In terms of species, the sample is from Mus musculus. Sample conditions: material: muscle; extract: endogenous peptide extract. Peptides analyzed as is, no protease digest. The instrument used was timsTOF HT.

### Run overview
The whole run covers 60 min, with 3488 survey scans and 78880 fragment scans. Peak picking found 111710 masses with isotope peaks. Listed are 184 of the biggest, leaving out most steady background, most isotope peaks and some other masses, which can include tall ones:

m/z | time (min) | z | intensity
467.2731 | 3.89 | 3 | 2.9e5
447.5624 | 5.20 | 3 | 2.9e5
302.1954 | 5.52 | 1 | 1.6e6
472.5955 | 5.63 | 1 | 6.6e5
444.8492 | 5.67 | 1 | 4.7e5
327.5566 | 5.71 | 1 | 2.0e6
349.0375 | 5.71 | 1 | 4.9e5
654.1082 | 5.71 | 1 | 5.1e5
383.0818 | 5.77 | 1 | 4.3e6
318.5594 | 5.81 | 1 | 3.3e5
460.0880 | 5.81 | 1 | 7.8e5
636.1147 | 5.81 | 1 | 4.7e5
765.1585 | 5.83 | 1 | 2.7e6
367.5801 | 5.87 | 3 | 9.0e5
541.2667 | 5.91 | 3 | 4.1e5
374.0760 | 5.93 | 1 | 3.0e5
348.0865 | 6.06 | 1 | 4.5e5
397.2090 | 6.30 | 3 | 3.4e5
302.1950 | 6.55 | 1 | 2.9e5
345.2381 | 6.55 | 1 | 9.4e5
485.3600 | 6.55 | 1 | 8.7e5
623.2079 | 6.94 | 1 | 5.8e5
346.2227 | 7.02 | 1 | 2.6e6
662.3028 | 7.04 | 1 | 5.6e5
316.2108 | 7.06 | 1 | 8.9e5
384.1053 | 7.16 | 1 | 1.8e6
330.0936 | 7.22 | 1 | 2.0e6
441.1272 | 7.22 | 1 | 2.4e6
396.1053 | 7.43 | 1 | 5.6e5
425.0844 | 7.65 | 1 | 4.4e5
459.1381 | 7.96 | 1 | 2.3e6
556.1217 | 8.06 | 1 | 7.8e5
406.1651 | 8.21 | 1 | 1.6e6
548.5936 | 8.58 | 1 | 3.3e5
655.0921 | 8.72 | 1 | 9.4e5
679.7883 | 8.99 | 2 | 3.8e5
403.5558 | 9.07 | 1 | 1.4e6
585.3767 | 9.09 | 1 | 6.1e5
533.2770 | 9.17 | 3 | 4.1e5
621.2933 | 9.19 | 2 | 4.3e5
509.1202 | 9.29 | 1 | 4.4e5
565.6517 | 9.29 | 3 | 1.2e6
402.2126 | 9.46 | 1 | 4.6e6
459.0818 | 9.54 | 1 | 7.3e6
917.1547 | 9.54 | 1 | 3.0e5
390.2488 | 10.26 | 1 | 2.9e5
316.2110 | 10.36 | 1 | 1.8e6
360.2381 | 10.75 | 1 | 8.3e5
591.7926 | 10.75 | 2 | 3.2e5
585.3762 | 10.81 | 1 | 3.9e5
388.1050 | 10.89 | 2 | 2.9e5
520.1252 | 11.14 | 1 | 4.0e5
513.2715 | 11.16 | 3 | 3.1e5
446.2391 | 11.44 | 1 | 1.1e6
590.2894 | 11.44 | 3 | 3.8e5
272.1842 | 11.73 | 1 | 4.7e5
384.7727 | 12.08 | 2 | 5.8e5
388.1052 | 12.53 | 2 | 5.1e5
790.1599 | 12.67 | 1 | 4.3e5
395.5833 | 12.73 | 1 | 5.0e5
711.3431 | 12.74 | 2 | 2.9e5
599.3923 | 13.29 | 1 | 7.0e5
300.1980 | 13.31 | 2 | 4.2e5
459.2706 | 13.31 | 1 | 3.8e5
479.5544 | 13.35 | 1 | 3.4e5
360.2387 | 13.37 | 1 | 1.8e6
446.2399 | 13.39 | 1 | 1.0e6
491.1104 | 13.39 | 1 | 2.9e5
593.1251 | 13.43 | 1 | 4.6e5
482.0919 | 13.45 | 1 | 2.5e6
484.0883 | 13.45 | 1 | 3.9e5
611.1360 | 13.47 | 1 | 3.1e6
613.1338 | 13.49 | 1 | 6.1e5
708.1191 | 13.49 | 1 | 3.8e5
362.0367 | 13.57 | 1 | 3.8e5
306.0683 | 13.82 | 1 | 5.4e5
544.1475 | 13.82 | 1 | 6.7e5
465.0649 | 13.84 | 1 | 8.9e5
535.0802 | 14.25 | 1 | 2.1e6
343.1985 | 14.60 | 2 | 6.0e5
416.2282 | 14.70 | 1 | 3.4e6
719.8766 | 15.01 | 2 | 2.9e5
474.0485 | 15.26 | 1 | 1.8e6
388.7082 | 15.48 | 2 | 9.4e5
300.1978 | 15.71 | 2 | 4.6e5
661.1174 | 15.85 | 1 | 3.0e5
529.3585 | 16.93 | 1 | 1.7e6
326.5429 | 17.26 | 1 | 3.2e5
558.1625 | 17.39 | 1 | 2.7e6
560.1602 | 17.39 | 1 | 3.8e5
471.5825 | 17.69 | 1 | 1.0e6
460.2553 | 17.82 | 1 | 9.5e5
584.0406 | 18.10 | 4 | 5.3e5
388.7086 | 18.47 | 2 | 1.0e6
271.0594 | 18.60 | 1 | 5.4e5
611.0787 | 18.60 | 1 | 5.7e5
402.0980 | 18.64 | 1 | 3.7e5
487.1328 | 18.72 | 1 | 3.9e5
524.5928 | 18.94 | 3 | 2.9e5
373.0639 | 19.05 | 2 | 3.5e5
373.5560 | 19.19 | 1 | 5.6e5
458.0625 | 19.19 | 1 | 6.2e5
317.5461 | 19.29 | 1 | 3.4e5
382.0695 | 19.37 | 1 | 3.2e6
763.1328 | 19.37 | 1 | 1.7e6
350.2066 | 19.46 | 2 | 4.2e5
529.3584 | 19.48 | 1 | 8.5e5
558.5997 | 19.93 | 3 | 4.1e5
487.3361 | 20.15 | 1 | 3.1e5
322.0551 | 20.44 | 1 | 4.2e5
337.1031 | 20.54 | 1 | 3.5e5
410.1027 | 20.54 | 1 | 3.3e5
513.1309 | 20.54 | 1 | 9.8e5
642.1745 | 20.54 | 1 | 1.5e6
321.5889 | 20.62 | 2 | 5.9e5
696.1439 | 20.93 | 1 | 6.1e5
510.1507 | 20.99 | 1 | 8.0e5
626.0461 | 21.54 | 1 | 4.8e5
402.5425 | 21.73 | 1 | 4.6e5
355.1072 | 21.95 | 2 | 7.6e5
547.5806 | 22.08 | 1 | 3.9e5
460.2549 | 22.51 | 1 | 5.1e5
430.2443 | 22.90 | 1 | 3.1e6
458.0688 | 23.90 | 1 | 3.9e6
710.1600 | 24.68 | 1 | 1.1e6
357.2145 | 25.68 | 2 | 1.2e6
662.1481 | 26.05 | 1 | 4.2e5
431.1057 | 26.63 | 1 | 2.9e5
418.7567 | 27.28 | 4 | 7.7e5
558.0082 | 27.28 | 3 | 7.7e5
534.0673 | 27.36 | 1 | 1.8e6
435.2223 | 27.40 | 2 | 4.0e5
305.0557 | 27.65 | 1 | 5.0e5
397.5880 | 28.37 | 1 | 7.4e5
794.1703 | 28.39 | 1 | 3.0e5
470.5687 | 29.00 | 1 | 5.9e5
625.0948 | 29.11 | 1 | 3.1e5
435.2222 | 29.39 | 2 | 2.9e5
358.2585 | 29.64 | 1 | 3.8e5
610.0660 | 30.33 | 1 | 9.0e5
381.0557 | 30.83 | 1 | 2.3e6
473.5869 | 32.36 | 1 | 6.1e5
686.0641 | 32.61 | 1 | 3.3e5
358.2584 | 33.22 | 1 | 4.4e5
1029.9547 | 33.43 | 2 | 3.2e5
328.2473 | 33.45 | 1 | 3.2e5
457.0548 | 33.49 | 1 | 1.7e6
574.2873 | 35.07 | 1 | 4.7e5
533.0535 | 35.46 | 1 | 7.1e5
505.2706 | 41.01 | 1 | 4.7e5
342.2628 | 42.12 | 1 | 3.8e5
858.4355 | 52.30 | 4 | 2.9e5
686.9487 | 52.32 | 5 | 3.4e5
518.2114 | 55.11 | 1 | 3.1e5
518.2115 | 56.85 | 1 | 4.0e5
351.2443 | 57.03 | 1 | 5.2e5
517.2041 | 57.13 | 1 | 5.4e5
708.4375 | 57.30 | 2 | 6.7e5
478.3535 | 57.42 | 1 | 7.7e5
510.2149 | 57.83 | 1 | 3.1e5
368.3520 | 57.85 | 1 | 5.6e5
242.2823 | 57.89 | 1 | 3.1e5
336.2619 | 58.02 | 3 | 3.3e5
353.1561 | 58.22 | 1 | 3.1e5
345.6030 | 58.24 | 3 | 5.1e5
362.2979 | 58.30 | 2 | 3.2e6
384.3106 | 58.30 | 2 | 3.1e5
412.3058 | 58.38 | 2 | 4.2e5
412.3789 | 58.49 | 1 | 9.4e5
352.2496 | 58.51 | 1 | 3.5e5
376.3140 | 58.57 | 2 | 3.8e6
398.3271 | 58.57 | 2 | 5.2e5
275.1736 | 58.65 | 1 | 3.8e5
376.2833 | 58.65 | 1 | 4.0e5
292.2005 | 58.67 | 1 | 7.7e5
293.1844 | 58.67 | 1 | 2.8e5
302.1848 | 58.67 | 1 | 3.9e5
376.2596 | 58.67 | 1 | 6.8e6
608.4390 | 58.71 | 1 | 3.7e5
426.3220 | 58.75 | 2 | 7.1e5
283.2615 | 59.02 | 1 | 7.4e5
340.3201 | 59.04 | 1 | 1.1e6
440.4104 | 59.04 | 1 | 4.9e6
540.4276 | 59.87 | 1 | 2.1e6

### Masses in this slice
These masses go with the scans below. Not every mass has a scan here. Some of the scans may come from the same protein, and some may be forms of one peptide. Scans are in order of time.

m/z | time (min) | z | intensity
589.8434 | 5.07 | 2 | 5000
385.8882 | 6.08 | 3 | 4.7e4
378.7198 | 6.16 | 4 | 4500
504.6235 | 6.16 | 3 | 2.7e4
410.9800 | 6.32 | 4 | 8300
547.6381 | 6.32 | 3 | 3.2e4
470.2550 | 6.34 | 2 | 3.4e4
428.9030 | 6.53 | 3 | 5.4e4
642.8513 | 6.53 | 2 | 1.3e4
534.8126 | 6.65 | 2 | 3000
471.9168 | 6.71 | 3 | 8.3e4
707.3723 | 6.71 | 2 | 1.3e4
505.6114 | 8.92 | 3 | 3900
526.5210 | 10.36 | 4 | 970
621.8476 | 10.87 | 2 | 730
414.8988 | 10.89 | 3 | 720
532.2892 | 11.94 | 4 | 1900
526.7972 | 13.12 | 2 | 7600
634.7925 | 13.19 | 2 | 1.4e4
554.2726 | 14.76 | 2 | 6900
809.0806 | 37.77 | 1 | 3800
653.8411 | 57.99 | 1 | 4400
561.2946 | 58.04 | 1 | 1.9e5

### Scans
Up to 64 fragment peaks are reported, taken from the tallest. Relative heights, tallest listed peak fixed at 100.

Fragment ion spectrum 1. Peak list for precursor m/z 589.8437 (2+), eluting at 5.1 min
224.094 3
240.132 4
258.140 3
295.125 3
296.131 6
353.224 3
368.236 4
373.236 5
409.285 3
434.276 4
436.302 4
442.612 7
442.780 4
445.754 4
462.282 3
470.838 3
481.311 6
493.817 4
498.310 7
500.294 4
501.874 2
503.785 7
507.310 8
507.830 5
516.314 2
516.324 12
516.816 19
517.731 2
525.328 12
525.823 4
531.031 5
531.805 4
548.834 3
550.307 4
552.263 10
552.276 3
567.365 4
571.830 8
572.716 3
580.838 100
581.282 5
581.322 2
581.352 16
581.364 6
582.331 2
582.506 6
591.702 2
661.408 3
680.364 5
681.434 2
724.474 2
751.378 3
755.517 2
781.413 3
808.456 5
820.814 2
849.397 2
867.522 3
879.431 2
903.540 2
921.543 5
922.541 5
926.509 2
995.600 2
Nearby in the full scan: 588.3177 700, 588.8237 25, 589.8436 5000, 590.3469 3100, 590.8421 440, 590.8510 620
Assignments:
295.125  y2 +FE
552.263  y4 +KE
680.364  y5 +K
808.456  y6 +K
921.543  y7 +L
525.328  y8^2+ +K
258.140  b2 +EK
755.517  b6
442.780  b7^2+ +E
516.314  b8^2+ +F
903.540  y7-H2O
516.816  y8-NH3^2+
240.132  b2-H2O
353.224  b3-H2O
481.311  b4-H2O
867.522  b7-NH3
434.276  b7-NH3^2+
507.310  b8-H2O^2+
580.838  parent-H2O^2+
581.322  parent-NH3^2+
922.541  y7 isotope
Sequence: EKLKKKEFE
How sure: near certain, 99%
Not ruled out: none

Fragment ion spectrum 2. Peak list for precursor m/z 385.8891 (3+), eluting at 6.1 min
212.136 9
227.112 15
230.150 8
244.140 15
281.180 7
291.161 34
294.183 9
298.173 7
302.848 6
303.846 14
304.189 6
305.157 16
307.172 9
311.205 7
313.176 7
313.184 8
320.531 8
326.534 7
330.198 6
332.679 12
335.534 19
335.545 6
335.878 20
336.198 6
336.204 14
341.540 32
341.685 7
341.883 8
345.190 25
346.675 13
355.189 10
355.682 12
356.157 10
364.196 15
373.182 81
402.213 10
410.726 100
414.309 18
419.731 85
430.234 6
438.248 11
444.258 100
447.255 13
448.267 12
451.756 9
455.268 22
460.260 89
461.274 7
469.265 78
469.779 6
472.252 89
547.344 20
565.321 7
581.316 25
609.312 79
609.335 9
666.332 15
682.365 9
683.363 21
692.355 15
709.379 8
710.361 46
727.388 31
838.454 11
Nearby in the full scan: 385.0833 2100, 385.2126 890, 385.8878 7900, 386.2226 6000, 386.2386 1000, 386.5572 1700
Assignments:
547.344  y5
244.140  b2 +SR
373.182  b3 +E
472.252  b4 +V
609.312  b5 +H
305.157  b5^2+
710.361  b6 +T
355.682  b6^2+
838.454  b7 +K
419.731  b7^2+
469.265  b8^2+ +V
227.112  b2-NH3
356.157  b3-NH3
692.355  b6-H2O
346.675  b6-H2O^2+
410.726  b7-H2O^2+
460.260  b8-H2O^2+
345.190  a3
444.258  a4
581.316  a5
682.365  a6
230.150  internal-TK
Sequence: SREVHTKVIS
How sure: near certain, 99%
Not ruled out: none

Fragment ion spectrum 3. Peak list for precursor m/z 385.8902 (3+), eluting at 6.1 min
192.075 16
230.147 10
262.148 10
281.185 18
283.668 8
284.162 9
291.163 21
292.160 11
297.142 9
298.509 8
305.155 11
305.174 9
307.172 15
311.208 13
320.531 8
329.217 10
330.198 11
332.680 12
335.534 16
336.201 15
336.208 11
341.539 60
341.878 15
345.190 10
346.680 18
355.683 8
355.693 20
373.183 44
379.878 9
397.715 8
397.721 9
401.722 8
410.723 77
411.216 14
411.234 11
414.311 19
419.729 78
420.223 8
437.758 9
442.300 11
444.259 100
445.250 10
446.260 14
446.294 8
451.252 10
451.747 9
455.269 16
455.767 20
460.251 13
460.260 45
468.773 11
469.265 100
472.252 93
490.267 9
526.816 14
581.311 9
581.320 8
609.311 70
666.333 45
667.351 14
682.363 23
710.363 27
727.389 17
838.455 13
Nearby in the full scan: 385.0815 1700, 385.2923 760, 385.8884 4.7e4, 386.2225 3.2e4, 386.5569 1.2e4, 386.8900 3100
Same precursor as scan 2 and at about the same time. Shared peaks include that scan's b3, b4, b5, b6, b6^2+, b7, b7^2+ and b8^2+.
Assignments:
446.294  y4
373.183  b3 +SRE
472.252  b4 +V
609.311  b5 +H
710.363  b6 +T
355.683  b6^2+
838.455  b7 +K
419.729  b7^2+
469.265  b8^2+ +V
346.680  b6-H2O^2+
410.723  b7-H2O^2+
411.216  b7-NH3^2+
460.260  b8-H2O^2+
345.190  a3
444.259  a4
581.320  a5
682.363  a6
311.208  internal-TKV-H2O
329.217  internal-TKV
442.300  internal-TKVI
Sequence: SREVHTKVIS
How sure: near certain, 98%
Not ruled out: none

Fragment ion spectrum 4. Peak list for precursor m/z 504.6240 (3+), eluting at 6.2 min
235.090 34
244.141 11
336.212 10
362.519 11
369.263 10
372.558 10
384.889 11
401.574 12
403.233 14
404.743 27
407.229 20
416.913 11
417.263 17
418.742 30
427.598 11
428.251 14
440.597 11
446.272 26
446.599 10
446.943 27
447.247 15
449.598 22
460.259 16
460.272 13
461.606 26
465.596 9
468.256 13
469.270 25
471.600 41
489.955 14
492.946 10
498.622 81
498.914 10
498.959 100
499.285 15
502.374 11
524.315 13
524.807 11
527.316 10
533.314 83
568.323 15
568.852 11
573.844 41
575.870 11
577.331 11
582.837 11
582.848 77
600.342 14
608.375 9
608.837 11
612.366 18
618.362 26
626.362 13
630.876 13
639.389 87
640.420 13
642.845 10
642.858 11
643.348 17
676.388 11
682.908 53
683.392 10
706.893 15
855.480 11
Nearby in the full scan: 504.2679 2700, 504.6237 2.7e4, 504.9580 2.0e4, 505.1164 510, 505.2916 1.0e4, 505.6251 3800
Assignments:
235.090  y2 +SE
447.247  y4 +VI
676.388  y6 +TK
407.229  y7^2+ +H
642.845  y11^2+
706.893  y12^2+ +K
471.600  y12^3+
600.342  b5
418.742  b7^2+ +VH
469.270  b8^2+ +T
533.314  b9^2+ +K
582.848  b10^2+ +V
639.389  b11^2+ +I
682.908  b12^2+ +S
460.259  b8-H2O^2+
524.315  b9-H2O^2+
524.807  b9-NH3^2+
573.844  b10-H2O^2+
630.876  b11-NH3^2+
498.622  parent-H2O^3+
244.141  internal-SR
498.959  parent-H2O^3+ isotope
Sequence: VKSREVHTKVISE
How sure: near certain, 99%
Not ruled out: none

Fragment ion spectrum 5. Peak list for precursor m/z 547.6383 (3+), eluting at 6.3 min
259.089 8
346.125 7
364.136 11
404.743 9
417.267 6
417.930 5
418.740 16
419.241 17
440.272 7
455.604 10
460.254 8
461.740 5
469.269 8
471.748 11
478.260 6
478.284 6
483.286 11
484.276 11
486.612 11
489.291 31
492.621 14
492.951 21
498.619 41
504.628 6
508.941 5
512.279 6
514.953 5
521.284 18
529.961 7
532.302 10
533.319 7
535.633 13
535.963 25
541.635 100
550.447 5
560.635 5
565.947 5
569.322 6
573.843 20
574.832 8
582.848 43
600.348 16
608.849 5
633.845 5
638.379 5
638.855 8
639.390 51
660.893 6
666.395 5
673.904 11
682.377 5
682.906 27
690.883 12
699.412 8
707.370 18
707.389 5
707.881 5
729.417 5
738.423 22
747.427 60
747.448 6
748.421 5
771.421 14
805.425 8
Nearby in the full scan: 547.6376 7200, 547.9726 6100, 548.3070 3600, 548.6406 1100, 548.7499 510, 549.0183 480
Compared with scan 4, this peptide measures about 129.04 Da heavier. Recurring here: that scan's b5, b7^2+, b8^2+, b9^2+, b10^2+, b11^2+ and b12^2+. Moved by the same mass, divided by the ion's charge: that scan's y2 to 364.136 (y3 here), y6 to 805.425 (y7 here), y7^2+ to 471.748 (y8^2+ here), y11^2+ to 707.370 (y12^2+ here), y12^2+ to 771.421 (y13^2+ here).
Assignments:
364.136  y3 +SEE
805.425  y7
471.748  y8^2+ +H
521.284  y9^2+ +V
707.370  y12^2+ +SRE
771.421  y13^2+ +K
600.348  b5
699.412  b6 +V
418.740  b7^2+ +H
469.269  b8^2+ +T
533.319  b9^2+ +K
582.848  b10^2+ +V
639.390  b11^2+ +I
682.906  b12^2+ +S
747.427  b13^2+ +E
346.125  y3-H2O
512.279  y9-H2O^2+
573.843  b10-H2O^2+
673.904  b12-H2O^2+
738.423  b13-H2O^2+
541.635  parent-H2O^3+
419.241  b7^2+ isotope
Sequence: VKSREVHTKVISEE
How sure: near certain, 99%
Not ruled out: none

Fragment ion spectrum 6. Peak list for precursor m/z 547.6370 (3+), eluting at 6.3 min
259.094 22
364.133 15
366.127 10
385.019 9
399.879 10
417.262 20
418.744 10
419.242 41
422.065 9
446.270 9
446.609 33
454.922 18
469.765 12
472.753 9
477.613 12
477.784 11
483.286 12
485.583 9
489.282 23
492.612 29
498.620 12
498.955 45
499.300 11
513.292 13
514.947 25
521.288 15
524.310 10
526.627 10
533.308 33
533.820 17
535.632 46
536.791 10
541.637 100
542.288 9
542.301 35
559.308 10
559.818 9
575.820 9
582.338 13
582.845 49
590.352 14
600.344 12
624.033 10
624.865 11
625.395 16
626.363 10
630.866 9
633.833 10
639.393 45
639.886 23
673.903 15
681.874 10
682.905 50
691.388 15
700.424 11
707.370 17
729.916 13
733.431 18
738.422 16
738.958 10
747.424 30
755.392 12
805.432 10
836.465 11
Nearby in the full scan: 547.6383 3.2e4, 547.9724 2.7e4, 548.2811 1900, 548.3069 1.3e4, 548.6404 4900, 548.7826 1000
Same precursor as scan 5 and at about the same time. Shared peaks include that scan's b10^2+, b11^2+, b12^2+, b13^2+, y3, y7, y9^2+ and y12^2+.
Assignments:
364.133  y3 +SEE
805.432  y7
521.288  y9^2+ +VH
707.370  y12^2+ +SRE
600.344  b5
836.465  b7 +VH
418.744  b7^2+
533.308  b9^2+ +TK
582.845  b10^2+ +V
639.393  b11^2+ +I
682.905  b12^2+ +S
747.424  b13^2+ +E
259.094  y2-H2O
582.338  b5-H2O
524.310  b9-H2O^2+
630.866  b11-NH3^2+
673.903  b12-H2O^2+
738.422  b13-H2O^2+
541.637  parent-H2O^3+
Sequence: VKSREVHTKVISEE
How sure: near certain, 99%
Not ruled out: none

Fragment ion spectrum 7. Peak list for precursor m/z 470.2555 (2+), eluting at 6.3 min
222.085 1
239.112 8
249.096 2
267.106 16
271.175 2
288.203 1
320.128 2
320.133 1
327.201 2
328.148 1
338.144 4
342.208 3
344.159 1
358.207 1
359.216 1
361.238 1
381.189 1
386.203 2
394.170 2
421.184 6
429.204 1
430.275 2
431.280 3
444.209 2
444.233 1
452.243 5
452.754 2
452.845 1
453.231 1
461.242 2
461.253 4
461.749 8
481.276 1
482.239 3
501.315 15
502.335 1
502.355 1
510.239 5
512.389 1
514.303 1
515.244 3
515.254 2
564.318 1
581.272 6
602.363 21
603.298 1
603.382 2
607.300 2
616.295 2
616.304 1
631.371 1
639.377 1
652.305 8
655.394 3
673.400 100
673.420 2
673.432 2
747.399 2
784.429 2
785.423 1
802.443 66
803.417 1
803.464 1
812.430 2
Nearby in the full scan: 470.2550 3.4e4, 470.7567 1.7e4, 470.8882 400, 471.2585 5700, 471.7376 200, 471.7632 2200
Assignments:
288.203  y2 +LR
430.275  y4 +AA
501.315  y5 +A
602.363  y6 +T
673.400  y7 +A
802.443  y8 +E
267.106  b2 +HE
338.144  b3 +A
581.272  b6 +TAA
652.305  b7 +A
271.175  y2-NH3
655.394  y7-H2O
784.429  y8-H2O
785.423  y8-NH3
249.096  b2-H2O
320.133  b3-H2O
421.184  b4-H2O
239.112  a2
461.253  parent-H2O^2+
327.201  internal-AAAL
Sequence: HEATAAALR
How sure: near certain, 99%
Not ruled out: none

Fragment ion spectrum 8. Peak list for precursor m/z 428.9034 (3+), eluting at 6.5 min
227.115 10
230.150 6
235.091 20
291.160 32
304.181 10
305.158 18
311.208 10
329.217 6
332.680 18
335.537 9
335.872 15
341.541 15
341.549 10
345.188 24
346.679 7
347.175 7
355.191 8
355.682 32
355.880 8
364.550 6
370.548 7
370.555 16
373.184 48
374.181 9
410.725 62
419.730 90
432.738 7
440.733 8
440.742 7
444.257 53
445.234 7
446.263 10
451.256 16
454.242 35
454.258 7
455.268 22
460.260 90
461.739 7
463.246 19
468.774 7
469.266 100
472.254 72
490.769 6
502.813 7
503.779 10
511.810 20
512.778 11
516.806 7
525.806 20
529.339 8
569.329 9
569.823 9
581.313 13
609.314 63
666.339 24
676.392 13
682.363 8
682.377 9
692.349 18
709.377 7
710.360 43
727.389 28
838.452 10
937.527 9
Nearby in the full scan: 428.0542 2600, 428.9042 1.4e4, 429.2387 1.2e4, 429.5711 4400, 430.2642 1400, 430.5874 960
Against scan 3, the neutral mass is about 129.04 Da heavier. Shared peaks include that scan's b3, b4, b5, b6, b6^2+, b7, b7^2+ and b8^2+.
Assignments:
235.091  y2 +SE
676.392  y6
373.184  b3 +SRE
472.254  b4 +V
609.314  b5 +H
305.158  b5^2+
710.360  b6 +T
355.682  b6^2+
838.452  b7 +K
419.730  b7^2+
937.527  b8 +V
469.266  b8^2+
525.806  b9^2+ +I
569.329  b10^2+ +S
512.778  y9-NH3^2+
227.115  b2-NH3
454.242  b4-H2O
692.349  b6-H2O
346.679  b6-H2O^2+
347.175  b6-NH3^2+
410.725  b7-H2O^2+
460.260  b8-H2O^2+
516.806  b9-H2O^2+
345.188  a3
444.257  a4
581.313  a5
682.363  a6
230.150  internal-TK
311.208  internal-TKV-H2O
329.217  internal-TKV
Sequence: SREVHTKVISE
How sure: near certain, 99%
Not ruled out: none

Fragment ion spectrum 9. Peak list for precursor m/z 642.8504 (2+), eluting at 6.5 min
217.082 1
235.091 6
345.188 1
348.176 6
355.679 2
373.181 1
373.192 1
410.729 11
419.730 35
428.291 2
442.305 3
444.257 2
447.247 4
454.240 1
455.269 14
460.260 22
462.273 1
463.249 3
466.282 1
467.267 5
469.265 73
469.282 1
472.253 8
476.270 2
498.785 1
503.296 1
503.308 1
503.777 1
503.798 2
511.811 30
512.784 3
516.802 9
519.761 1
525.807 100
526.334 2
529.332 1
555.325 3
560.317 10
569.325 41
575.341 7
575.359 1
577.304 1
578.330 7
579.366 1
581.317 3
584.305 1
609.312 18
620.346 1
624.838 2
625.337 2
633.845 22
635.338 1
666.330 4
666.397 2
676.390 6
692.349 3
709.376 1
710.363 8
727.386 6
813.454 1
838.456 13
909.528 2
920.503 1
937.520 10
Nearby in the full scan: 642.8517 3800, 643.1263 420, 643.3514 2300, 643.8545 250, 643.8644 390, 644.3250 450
The same neutral mass as scan 8, at another charge and at about the same time. The peaks in common include that scan's b7, b7^2+, b8, b8^2+, b9^2+, b10^2+, y2 and y6.
Assignments:
235.091  y2 +SE
348.176  y3 +I
447.247  y4 +V
575.341  y5 +K
676.390  y6 +T
813.454  y7 +H
373.181  b3 +SRE
472.253  b4 +V
609.312  b5 +H
710.363  b6 +T
355.679  b6^2+
838.456  b7 +K
419.730  b7^2+
937.520  b8 +V
469.265  b8^2+
525.807  b9^2+ +I
569.325  b10^2+ +S
217.082  y2-H2O
454.240  b4-H2O
692.349  b6-H2O
410.729  b7-H2O^2+
920.503  b8-NH3
460.260  b8-H2O^2+
516.802  b9-H2O^2+
560.317  b10-H2O^2+
345.188  a3
444.257  a4
581.317  a5
909.528  a8
633.845  parent-H2O^2+
428.291  internal-KVIS
442.305  internal-TKVI
466.282  internal-VHTK
Sequence: SREVHTKVISE
How sure: near certain, 99%
Not ruled out: none

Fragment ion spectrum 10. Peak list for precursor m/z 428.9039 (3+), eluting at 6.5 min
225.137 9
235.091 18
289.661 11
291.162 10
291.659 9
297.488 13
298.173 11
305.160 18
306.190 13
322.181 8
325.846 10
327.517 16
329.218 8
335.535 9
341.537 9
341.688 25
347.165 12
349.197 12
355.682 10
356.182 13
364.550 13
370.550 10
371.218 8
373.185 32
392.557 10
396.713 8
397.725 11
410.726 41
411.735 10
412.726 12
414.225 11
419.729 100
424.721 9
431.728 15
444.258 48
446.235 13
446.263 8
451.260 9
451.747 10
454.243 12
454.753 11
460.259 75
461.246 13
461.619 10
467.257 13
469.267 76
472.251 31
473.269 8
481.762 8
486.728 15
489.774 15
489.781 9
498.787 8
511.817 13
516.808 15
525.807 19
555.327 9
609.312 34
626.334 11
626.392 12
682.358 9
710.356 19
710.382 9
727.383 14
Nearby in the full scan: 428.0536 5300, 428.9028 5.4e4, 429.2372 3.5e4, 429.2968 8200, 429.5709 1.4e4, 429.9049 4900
Same precursor as scan 8 and at about the same time. The peaks in common include scan 8's b5, b5^2+, b6, b6^2+, b7^2+, b8^2+, b9^2+ and y2.
Assignments:
235.091  y2 +SE
373.185  b3 +SRE
472.251  b4 +V
609.312  b5 +H
305.160  b5^2+
710.356  b6 +T
355.682  b6^2+
419.729  b7^2+ +K
469.267  b8^2+ +V
525.807  b9^2+ +I
454.243  b4-H2O
347.165  b6-NH3^2+
410.726  b7-H2O^2+
460.259  b8-H2O^2+
516.808  b9-H2O^2+
444.258  a4
329.218  internal-TKV
Sequence: SREVHTKVISE
How sure: near certain, 99%
Not ruled out: none

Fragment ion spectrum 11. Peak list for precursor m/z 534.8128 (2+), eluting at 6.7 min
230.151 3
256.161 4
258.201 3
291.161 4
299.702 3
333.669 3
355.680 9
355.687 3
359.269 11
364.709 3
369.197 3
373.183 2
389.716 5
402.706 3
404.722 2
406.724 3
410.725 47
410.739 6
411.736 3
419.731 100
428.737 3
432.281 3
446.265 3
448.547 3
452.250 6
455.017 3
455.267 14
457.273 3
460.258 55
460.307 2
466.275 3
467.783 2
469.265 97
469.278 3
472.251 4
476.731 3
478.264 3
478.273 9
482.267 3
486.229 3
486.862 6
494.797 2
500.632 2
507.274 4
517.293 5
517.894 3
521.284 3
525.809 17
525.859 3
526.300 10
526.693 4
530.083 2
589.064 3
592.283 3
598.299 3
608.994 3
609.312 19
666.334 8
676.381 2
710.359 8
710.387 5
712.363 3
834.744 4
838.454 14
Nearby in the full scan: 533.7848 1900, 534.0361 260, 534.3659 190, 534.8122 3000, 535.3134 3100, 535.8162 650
Relative to scan 2, the neutral mass is about 87.03 Da lighter. The peaks in common include scan 2's b3, b4, b5, b6, b6^2+, b7, b7^2+ and b8^2+. Moved by the same mass: that scan's y5 to 460.307 (y4 here).
Assignments:
359.269  y3 +KVI
460.307  y4 +T
373.183  b3 +SRE
472.251  b4 +V
609.312  b5 +H
710.359  b6 +T
355.680  b6^2+
838.454  b7 +K
419.731  b7^2+
469.265  b8^2+ +V
592.283  b5-NH3
410.725  b7-H2O^2+
460.258  b8-H2O^2+
525.809  parent-H2O^2+
526.300  parent-NH3^2+
230.151  internal-TK
466.275  internal-VHTK
Sequence: SREVHTKVI
How sure: near certain, 98%
Not ruled out: none

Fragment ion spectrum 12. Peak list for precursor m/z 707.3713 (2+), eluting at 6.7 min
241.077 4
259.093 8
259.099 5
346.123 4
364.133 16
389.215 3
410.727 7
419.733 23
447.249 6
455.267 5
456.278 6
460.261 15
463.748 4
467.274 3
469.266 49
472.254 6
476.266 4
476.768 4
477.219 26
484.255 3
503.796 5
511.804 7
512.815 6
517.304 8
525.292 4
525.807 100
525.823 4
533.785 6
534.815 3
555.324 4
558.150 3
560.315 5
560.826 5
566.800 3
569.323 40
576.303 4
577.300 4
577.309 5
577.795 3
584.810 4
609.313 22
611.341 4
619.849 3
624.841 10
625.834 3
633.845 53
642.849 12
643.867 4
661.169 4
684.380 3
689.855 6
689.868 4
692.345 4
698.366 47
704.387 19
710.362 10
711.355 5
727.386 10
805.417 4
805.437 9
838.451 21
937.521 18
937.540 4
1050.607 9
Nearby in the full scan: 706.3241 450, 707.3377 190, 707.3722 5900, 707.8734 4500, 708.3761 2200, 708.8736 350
Relative to scan 10, the neutral mass is about 129.04 Da heavier. Recurring here: scan 10's b4, b5, b6, b7^2+, b8^2+ and b9^2+. Shifted by that mass: that scan's y2 to 364.133 (y3 here).
Assignments:
364.133  y3 +SEE
477.219  y4 +I
704.387  y6 +KV
805.437  y7 +T
472.254  b4
609.313  b5 +H
710.362  b6 +T
838.451  b7 +K
419.733  b7^2+
937.521  b8 +V
469.266  b8^2+
1050.607  b9 +I
525.807  b9^2+
569.323  b10^2+ +S
633.845  b11^2+ +E
259.093  y2-H2O
346.123  y3-H2O
577.300  y10-NH3^2+
692.345  b6-H2O
410.727  b7-H2O^2+
460.261  b8-H2O^2+
560.315  b10-H2O^2+
624.841  b11-H2O^2+
698.366  parent-H2O^2+
Sequence: SREVHTKVISEE
How sure: near certain, 99%
Not ruled out: none

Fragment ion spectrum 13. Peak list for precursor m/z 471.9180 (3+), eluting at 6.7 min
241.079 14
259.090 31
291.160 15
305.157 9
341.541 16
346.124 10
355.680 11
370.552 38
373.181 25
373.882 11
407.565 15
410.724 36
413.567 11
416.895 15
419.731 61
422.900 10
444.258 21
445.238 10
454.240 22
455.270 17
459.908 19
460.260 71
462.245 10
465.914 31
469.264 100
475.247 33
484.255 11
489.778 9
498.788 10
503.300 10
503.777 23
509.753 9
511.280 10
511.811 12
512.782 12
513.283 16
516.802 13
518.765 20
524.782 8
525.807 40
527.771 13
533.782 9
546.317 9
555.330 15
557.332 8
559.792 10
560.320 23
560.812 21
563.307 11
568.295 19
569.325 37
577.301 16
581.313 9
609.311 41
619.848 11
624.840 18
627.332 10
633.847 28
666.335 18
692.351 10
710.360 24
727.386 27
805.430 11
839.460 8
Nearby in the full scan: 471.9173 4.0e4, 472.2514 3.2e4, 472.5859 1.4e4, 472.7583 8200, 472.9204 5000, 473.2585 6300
Same neutral mass as scan 12, at another charge and at about the same time. Recurring here: scan 12's b5, b6, b7^2+, b8^2+, b9^2+, b10^2+, b11^2+ and y7.
Assignments:
805.430  y7
373.181  b3 +SRE
609.311  b5 +VH
305.157  b5^2+
710.360  b6 +T
355.680  b6^2+
419.731  b7^2+ +K
469.264  b8^2+ +V
525.807  b9^2+ +I
569.325  b10^2+ +S
633.847  b11^2+ +E
259.090  y2-H2O
346.124  y3-H2O
454.240  b4-H2O
692.351  b6-H2O
410.724  b7-H2O^2+
460.260  b8-H2O^2+
516.802  b9-H2O^2+
560.320  b10-H2O^2+
560.812  b10-NH3^2+
624.840  b11-H2O^2+
581.313  a5
465.914  parent-H2O^3+
Sequence: SREVHTKVISEE
How sure: near certain, 99%
Not ruled out: none

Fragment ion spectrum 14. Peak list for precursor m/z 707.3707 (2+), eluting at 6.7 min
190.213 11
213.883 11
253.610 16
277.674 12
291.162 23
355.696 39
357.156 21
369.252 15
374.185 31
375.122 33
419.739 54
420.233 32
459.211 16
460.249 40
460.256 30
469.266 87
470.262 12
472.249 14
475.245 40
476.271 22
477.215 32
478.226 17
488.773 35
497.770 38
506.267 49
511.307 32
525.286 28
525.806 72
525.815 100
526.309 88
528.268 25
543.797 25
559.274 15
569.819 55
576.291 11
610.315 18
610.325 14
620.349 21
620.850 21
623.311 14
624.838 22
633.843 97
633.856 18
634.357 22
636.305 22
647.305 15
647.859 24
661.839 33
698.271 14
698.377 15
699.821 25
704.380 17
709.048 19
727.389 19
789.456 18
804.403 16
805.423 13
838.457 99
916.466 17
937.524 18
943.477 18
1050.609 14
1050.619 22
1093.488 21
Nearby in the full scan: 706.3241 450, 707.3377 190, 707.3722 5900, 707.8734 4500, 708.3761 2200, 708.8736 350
Same precursor as scan 12 and at about the same time. Shared peaks include scan 12's b8, b8^2+, b9, b9^2+, b11^2+, y4, y6 and y7.
Assignments:
477.215  y4
576.291  y5 +V
704.380  y6 +K
805.423  y7 +T
472.249  b4
838.457  b7 +HTK
937.524  b8 +V
469.266  b8^2+
1050.609  b9 +I
525.806  b9^2+
633.843  b11^2+ +SE
459.211  y4-H2O
460.256  b8-H2O^2+
624.838  b11-H2O^2+
698.377  parent-H2O^2+
526.309  b9^2+ isotope
Sequence: SREVHTKVISEE
How sure: near certain, 99%
Not ruled out: none

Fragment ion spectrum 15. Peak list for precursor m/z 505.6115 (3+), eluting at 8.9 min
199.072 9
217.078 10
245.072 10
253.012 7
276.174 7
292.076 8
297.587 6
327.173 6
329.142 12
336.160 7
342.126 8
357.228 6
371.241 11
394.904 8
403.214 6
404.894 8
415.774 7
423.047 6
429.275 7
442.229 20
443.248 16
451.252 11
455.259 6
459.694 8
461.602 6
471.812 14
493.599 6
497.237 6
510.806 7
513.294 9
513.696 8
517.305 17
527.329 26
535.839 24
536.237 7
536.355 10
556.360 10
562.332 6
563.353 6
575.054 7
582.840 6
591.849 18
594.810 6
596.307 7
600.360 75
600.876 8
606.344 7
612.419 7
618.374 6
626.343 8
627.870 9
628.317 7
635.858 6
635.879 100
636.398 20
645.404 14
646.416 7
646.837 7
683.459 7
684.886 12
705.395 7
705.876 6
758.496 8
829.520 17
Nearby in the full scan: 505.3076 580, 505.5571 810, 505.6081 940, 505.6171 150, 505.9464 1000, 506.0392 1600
Assignments:
517.305  y5
645.404  y6 +K
758.496  y7 +L
829.520  y8 +A
471.812  y9^2+ +L
535.839  y10^2+ +Q
600.360  y11^2+ +E
635.879  y12^2+ +A
245.072  b2 +DE
684.886  b13^2+
371.241  y7-NH3^2+
527.329  y10-NH3^2+
591.849  y11-NH3^2+
217.078  a2
442.229  internal-AEQL
Sequence: DEAEQLALKGGKKQ
How sure: toss-up, 50%
Not ruled out: DEAEQIALKGGKKQ, toss-up, 50%

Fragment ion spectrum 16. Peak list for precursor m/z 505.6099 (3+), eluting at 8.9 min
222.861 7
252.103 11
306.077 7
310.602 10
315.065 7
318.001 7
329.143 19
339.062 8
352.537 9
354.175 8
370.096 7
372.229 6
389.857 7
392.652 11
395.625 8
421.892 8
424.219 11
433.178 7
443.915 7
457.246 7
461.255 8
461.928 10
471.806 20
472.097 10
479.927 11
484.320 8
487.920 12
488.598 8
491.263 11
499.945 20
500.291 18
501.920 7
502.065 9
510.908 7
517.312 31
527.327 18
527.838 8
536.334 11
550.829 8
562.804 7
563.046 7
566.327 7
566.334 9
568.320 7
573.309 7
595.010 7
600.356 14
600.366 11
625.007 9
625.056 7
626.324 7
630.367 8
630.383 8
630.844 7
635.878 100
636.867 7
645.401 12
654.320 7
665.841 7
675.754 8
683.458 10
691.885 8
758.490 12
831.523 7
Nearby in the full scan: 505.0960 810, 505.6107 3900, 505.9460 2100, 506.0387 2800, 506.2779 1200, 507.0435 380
Assignments:
517.312  y5
645.401  y6 +K
758.490  y7 +L
471.806  y9^2+ +LA
600.356  y11^2+ +EQ
635.878  y12^2+ +A
500.291  y5-NH3
527.327  y10-NH3^2+
691.885  y13-NH3^2+
499.945  parent-NH3^3+
329.143  internal-AEQ
Sequence: DEAEQLALKGGKKQ
How sure: toss-up, 45%
Not ruled out: DEAEQIALKGGKKQ, toss-up, 45%

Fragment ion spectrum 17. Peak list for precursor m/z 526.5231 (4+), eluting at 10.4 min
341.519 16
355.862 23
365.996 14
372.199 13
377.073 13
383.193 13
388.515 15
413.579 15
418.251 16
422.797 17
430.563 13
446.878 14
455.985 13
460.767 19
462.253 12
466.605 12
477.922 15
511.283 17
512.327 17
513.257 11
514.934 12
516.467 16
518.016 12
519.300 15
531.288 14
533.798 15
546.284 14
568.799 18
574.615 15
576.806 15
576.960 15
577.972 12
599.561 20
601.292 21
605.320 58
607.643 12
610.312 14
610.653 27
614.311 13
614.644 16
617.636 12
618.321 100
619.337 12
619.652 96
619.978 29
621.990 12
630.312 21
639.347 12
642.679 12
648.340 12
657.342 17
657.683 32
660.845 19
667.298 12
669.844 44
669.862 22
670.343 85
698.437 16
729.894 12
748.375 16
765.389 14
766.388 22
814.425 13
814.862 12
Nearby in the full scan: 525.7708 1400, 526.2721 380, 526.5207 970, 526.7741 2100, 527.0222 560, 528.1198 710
Assignments:
531.288  y4
618.321  y5 +S
765.389  y6 +F
383.193  y6^2+
698.437  b6
418.251  b7^2+ +H
355.862  b9^3+ +TE
576.806  b10^2+ +S
605.320  b11^2+ +G
669.844  b12^2+ +E
576.960  b15^3+ +FSR
619.652  b16^3+ +Q
657.342  b17^3+ +L
601.292  y5-NH3
748.375  y6-NH3
660.845  b12-H2O^2+
372.199  internal-SRQ
Sequence: TQKARLHTESGEFSRQLD
How sure: near certain, 99%
Not ruled out: none

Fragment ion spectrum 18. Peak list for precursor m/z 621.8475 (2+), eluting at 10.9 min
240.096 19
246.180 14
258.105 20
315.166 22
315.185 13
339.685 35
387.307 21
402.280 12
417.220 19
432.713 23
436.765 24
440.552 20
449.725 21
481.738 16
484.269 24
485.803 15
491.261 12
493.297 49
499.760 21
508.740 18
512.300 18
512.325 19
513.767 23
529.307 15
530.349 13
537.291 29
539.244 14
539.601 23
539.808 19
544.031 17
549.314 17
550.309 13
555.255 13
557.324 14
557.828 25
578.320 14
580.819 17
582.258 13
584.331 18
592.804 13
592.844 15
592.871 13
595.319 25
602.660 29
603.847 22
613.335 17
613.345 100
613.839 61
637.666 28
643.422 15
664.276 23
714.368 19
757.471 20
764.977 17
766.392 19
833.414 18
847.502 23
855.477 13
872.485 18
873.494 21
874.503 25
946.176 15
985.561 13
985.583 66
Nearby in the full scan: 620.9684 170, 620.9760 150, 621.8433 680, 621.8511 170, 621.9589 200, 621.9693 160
Assignments:
246.180  y2 +VK
402.280  y3 +R
530.349  y4 +Q
643.422  y5 +L
757.471  y6 +N
872.485  y7 +D
985.583  y8 +I
493.297  y8^2+
557.324  y9^2+ +Q
258.105  b2 +EQ
855.477  y7-NH3
240.096  b2-H2O
582.258  b5-H2O
613.335  parent-NH3^2+
Sequence: EQIDNLQRVK
How sure: near certain, 99%
Not ruled out: none

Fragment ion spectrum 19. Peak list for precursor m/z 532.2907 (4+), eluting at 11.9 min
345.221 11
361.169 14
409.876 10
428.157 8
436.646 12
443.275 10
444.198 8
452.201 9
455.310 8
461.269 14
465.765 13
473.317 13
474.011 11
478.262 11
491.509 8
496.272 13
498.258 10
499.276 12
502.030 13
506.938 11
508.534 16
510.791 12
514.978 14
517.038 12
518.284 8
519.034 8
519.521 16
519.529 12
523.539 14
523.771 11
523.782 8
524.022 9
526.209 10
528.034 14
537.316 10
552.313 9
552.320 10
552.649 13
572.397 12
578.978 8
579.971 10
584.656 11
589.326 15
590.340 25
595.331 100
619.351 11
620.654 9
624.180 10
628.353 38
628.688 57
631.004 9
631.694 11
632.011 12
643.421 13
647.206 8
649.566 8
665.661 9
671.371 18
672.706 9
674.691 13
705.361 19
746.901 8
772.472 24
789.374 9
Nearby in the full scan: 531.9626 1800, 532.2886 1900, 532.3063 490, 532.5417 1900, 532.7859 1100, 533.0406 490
Assignments:
345.221  y3 +GLR
473.317  y4 +K
572.397  y5 +V
643.421  y6 +A
772.472  y7 +E
443.275  y8^2+ +I
552.313  y14^3+
595.331  y15^3+ +E
628.353  y16^3+ +V
671.371  y17^3+ +E
455.310  y4-H2O
528.034  parent-NH3^4+
552.649  y14^3+ isotope
628.688  y16^3+ isotope
Sequence: NEVENEQKRNIEAVKGLR
How sure: near certain, 99%
Not ruled out: none

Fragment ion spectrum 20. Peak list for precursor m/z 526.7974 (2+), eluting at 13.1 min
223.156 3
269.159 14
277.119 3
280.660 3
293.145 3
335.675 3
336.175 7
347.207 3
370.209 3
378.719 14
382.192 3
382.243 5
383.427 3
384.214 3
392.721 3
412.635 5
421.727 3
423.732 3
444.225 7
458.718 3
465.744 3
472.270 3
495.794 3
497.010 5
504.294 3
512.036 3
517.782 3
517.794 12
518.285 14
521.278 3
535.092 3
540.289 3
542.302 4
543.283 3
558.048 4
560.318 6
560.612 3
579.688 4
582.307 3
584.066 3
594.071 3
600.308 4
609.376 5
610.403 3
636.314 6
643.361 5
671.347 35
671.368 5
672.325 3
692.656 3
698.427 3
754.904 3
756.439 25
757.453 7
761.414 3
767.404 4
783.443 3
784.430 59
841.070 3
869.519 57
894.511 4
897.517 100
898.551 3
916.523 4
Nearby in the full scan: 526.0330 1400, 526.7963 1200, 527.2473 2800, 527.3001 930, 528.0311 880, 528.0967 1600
Assignments:
269.159  y2 +LH
382.243  y3 +L
609.376  y5 +VQ
894.511  y7 +ER
444.225  b4
543.283  b5 +V
671.347  b6 +Q
336.175  b6^2+
784.430  b7 +L
392.721  b7^2+
897.517  b8 +L
767.404  b7-NH3
756.439  a7
869.519  a8
517.794  parent-H2O^2+
518.285  parent-NH3^2+
Sequence: ASERVQLLH
How sure: near certain, 99%
Not ruled out: none

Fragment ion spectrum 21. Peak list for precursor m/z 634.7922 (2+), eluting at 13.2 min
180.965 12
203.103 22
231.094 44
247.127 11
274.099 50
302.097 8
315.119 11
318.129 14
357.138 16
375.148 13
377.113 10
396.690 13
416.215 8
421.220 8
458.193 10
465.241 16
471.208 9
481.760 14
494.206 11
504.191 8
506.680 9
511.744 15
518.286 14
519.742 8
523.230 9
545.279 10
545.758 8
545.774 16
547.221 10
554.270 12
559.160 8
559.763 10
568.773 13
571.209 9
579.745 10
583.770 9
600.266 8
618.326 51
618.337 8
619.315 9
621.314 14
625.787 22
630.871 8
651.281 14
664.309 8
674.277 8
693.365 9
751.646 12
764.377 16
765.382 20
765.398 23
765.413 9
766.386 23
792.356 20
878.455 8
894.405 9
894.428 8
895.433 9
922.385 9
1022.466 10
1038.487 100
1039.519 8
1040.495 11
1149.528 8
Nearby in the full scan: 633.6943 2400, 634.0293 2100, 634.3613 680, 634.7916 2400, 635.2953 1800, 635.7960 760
Assignments:
247.127  y2 +LD
618.326  y5 +SRQ
765.382  y6 +F
894.428  y7 +E
1038.487  y9 +SG
519.742  y9^2+
231.094  b2 +TE
318.129  b3 +S
375.148  b4 +G
504.191  b5 +E
894.405  b8 +FSR
1022.466  b9 +Q
1149.528  y10-H2O
357.138  b4-H2O
559.763  b10-NH3^2+
203.103  a2
625.787  parent-H2O^2+
895.433  y7 isotope
Sequence: TESGEFSRQLD
How sure: near certain, 99%
Not ruled out: none

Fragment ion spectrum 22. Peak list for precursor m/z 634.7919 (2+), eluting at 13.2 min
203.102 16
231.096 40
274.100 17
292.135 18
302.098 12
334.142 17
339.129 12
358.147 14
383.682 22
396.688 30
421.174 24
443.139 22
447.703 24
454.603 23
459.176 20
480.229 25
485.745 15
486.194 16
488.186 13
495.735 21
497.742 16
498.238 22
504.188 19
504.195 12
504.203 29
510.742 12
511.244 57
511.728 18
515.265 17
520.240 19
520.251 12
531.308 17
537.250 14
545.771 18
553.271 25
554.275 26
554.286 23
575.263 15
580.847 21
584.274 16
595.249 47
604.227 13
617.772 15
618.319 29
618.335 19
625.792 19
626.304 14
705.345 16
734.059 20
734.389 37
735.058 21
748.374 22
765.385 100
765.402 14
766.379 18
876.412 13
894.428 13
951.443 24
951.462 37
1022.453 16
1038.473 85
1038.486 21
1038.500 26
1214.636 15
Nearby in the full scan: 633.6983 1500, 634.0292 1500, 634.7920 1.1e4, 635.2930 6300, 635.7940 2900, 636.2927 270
Same precursor as scan 21 and at about the same time. Recurring here: that scan's b2, b5, b9, y5, y6, y7 and y9.
Assignments:
618.319  y5
765.385  y6 +F
894.428  y7 +E
951.462  y8 +G
1038.486  y9 +S
584.274  y10^2+ +E
231.096  b2 +TE
504.195  b5 +SGE
447.703  b8^2+ +FSR
1022.453  b9 +Q
511.728  b9^2+
748.374  y6-NH3
876.412  y7-H2O
510.742  y9-H2O^2+
575.263  y10-H2O^2+
203.102  a2
625.792  parent-H2O^2+
334.142  internal-GEF
421.174  internal-SGEF
520.251  internal-EFSR
Sequence: TESGEFSRQLD
How sure: near certain, 99%
Not ruled out: none

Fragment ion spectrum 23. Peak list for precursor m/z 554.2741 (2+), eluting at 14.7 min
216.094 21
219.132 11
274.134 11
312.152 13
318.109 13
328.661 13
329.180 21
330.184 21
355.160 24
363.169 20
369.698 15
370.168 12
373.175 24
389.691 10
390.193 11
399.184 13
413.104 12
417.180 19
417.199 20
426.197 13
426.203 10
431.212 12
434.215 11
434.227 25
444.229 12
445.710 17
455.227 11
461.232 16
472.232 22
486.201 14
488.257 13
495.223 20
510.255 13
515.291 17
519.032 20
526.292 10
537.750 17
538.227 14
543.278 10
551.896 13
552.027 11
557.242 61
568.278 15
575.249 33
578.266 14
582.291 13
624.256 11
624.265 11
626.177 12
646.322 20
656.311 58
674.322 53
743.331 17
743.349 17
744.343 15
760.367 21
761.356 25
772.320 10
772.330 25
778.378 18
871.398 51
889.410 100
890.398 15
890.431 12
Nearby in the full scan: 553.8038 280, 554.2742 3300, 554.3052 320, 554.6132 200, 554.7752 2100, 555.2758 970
Assignments:
219.132  y2 +LS
434.227  y4 +SQ
373.175  b3 +EKD
575.249  b5 +AM
674.322  b6 +V
761.356  b7 +S
889.410  b8 +Q
329.180  y3-H2O
417.199  y4-NH3
515.291  y5-H2O
646.322  y6-H2O
355.160  b3-H2O
426.197  b4-H2O
557.242  b5-H2O
656.311  b6-H2O
328.661  b6-H2O^2+
743.349  b7-H2O
871.398  b8-H2O
417.180  internal-DAMV
Sequence: EKDAMVSQLS
How sure: near certain, 99%
Not ruled out: none

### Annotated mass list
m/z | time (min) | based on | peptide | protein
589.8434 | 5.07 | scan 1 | EKLKKKEFE | Myh4 (or a close relative)
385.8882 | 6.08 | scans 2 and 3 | SREVHTKVIS | Myh4
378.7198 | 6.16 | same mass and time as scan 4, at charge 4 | VKSREVHTKVISE | Myh4
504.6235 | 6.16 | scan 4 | VKSREVHTKVISE | Myh4
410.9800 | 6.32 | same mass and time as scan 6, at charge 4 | VKSREVHTKVISEE | Myh4
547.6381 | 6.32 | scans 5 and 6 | VKSREVHTKVISEE | Myh4
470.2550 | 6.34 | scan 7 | HEATAAALR | Myh4 (or a close relative)
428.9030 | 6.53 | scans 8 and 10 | SREVHTKVISE | Myh4
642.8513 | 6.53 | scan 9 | SREVHTKVISE | Myh4
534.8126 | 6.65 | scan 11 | SREVHTKVI | Myh4
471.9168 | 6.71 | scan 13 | SREVHTKVISEE | Myh4
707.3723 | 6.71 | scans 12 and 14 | SREVHTKVISEE | Myh4
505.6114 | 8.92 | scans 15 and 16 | DEAEQLALKGGKKQ (I or L uncertain) | Myh4 (or a close relative)
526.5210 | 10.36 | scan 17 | TQKARLHTESGEFSRQLD | Myh4
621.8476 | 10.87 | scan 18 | EQIDNLQRVK | Myh4 (or a close relative)
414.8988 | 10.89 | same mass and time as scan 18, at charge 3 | EQIDNLQRVK | Myh4 (or a close relative)
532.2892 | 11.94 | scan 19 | NEVENEQKRNIEAVKGLR | Myh4
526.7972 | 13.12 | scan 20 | ASERVQLLH | Myh4 (or a close relative)
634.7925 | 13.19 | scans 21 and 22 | TESGEFSRQLD | Myh4 (or a close relative)
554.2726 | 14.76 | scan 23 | EKDAMVSQLS | Myh4
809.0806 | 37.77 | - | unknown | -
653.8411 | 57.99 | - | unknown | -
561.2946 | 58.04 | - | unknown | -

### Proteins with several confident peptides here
- Scans 1, 2, 3, 4, 5, 6, 7, 8, 9, 10, 11, 12, 13, 14, 15, 16, 17, 18, 19, 20, 21, 22 and 23: 15 peptides of Myosin-4 (Myh4, Q5SX39). These scans cover residues 1082-1090, 1189-1197, 1209-1218, 1279-1306, 1713-1721, 1802-1815, 1828-1845 and 1926-1939 of its 1939 residues. 6 of the peptides could also come from a close relative.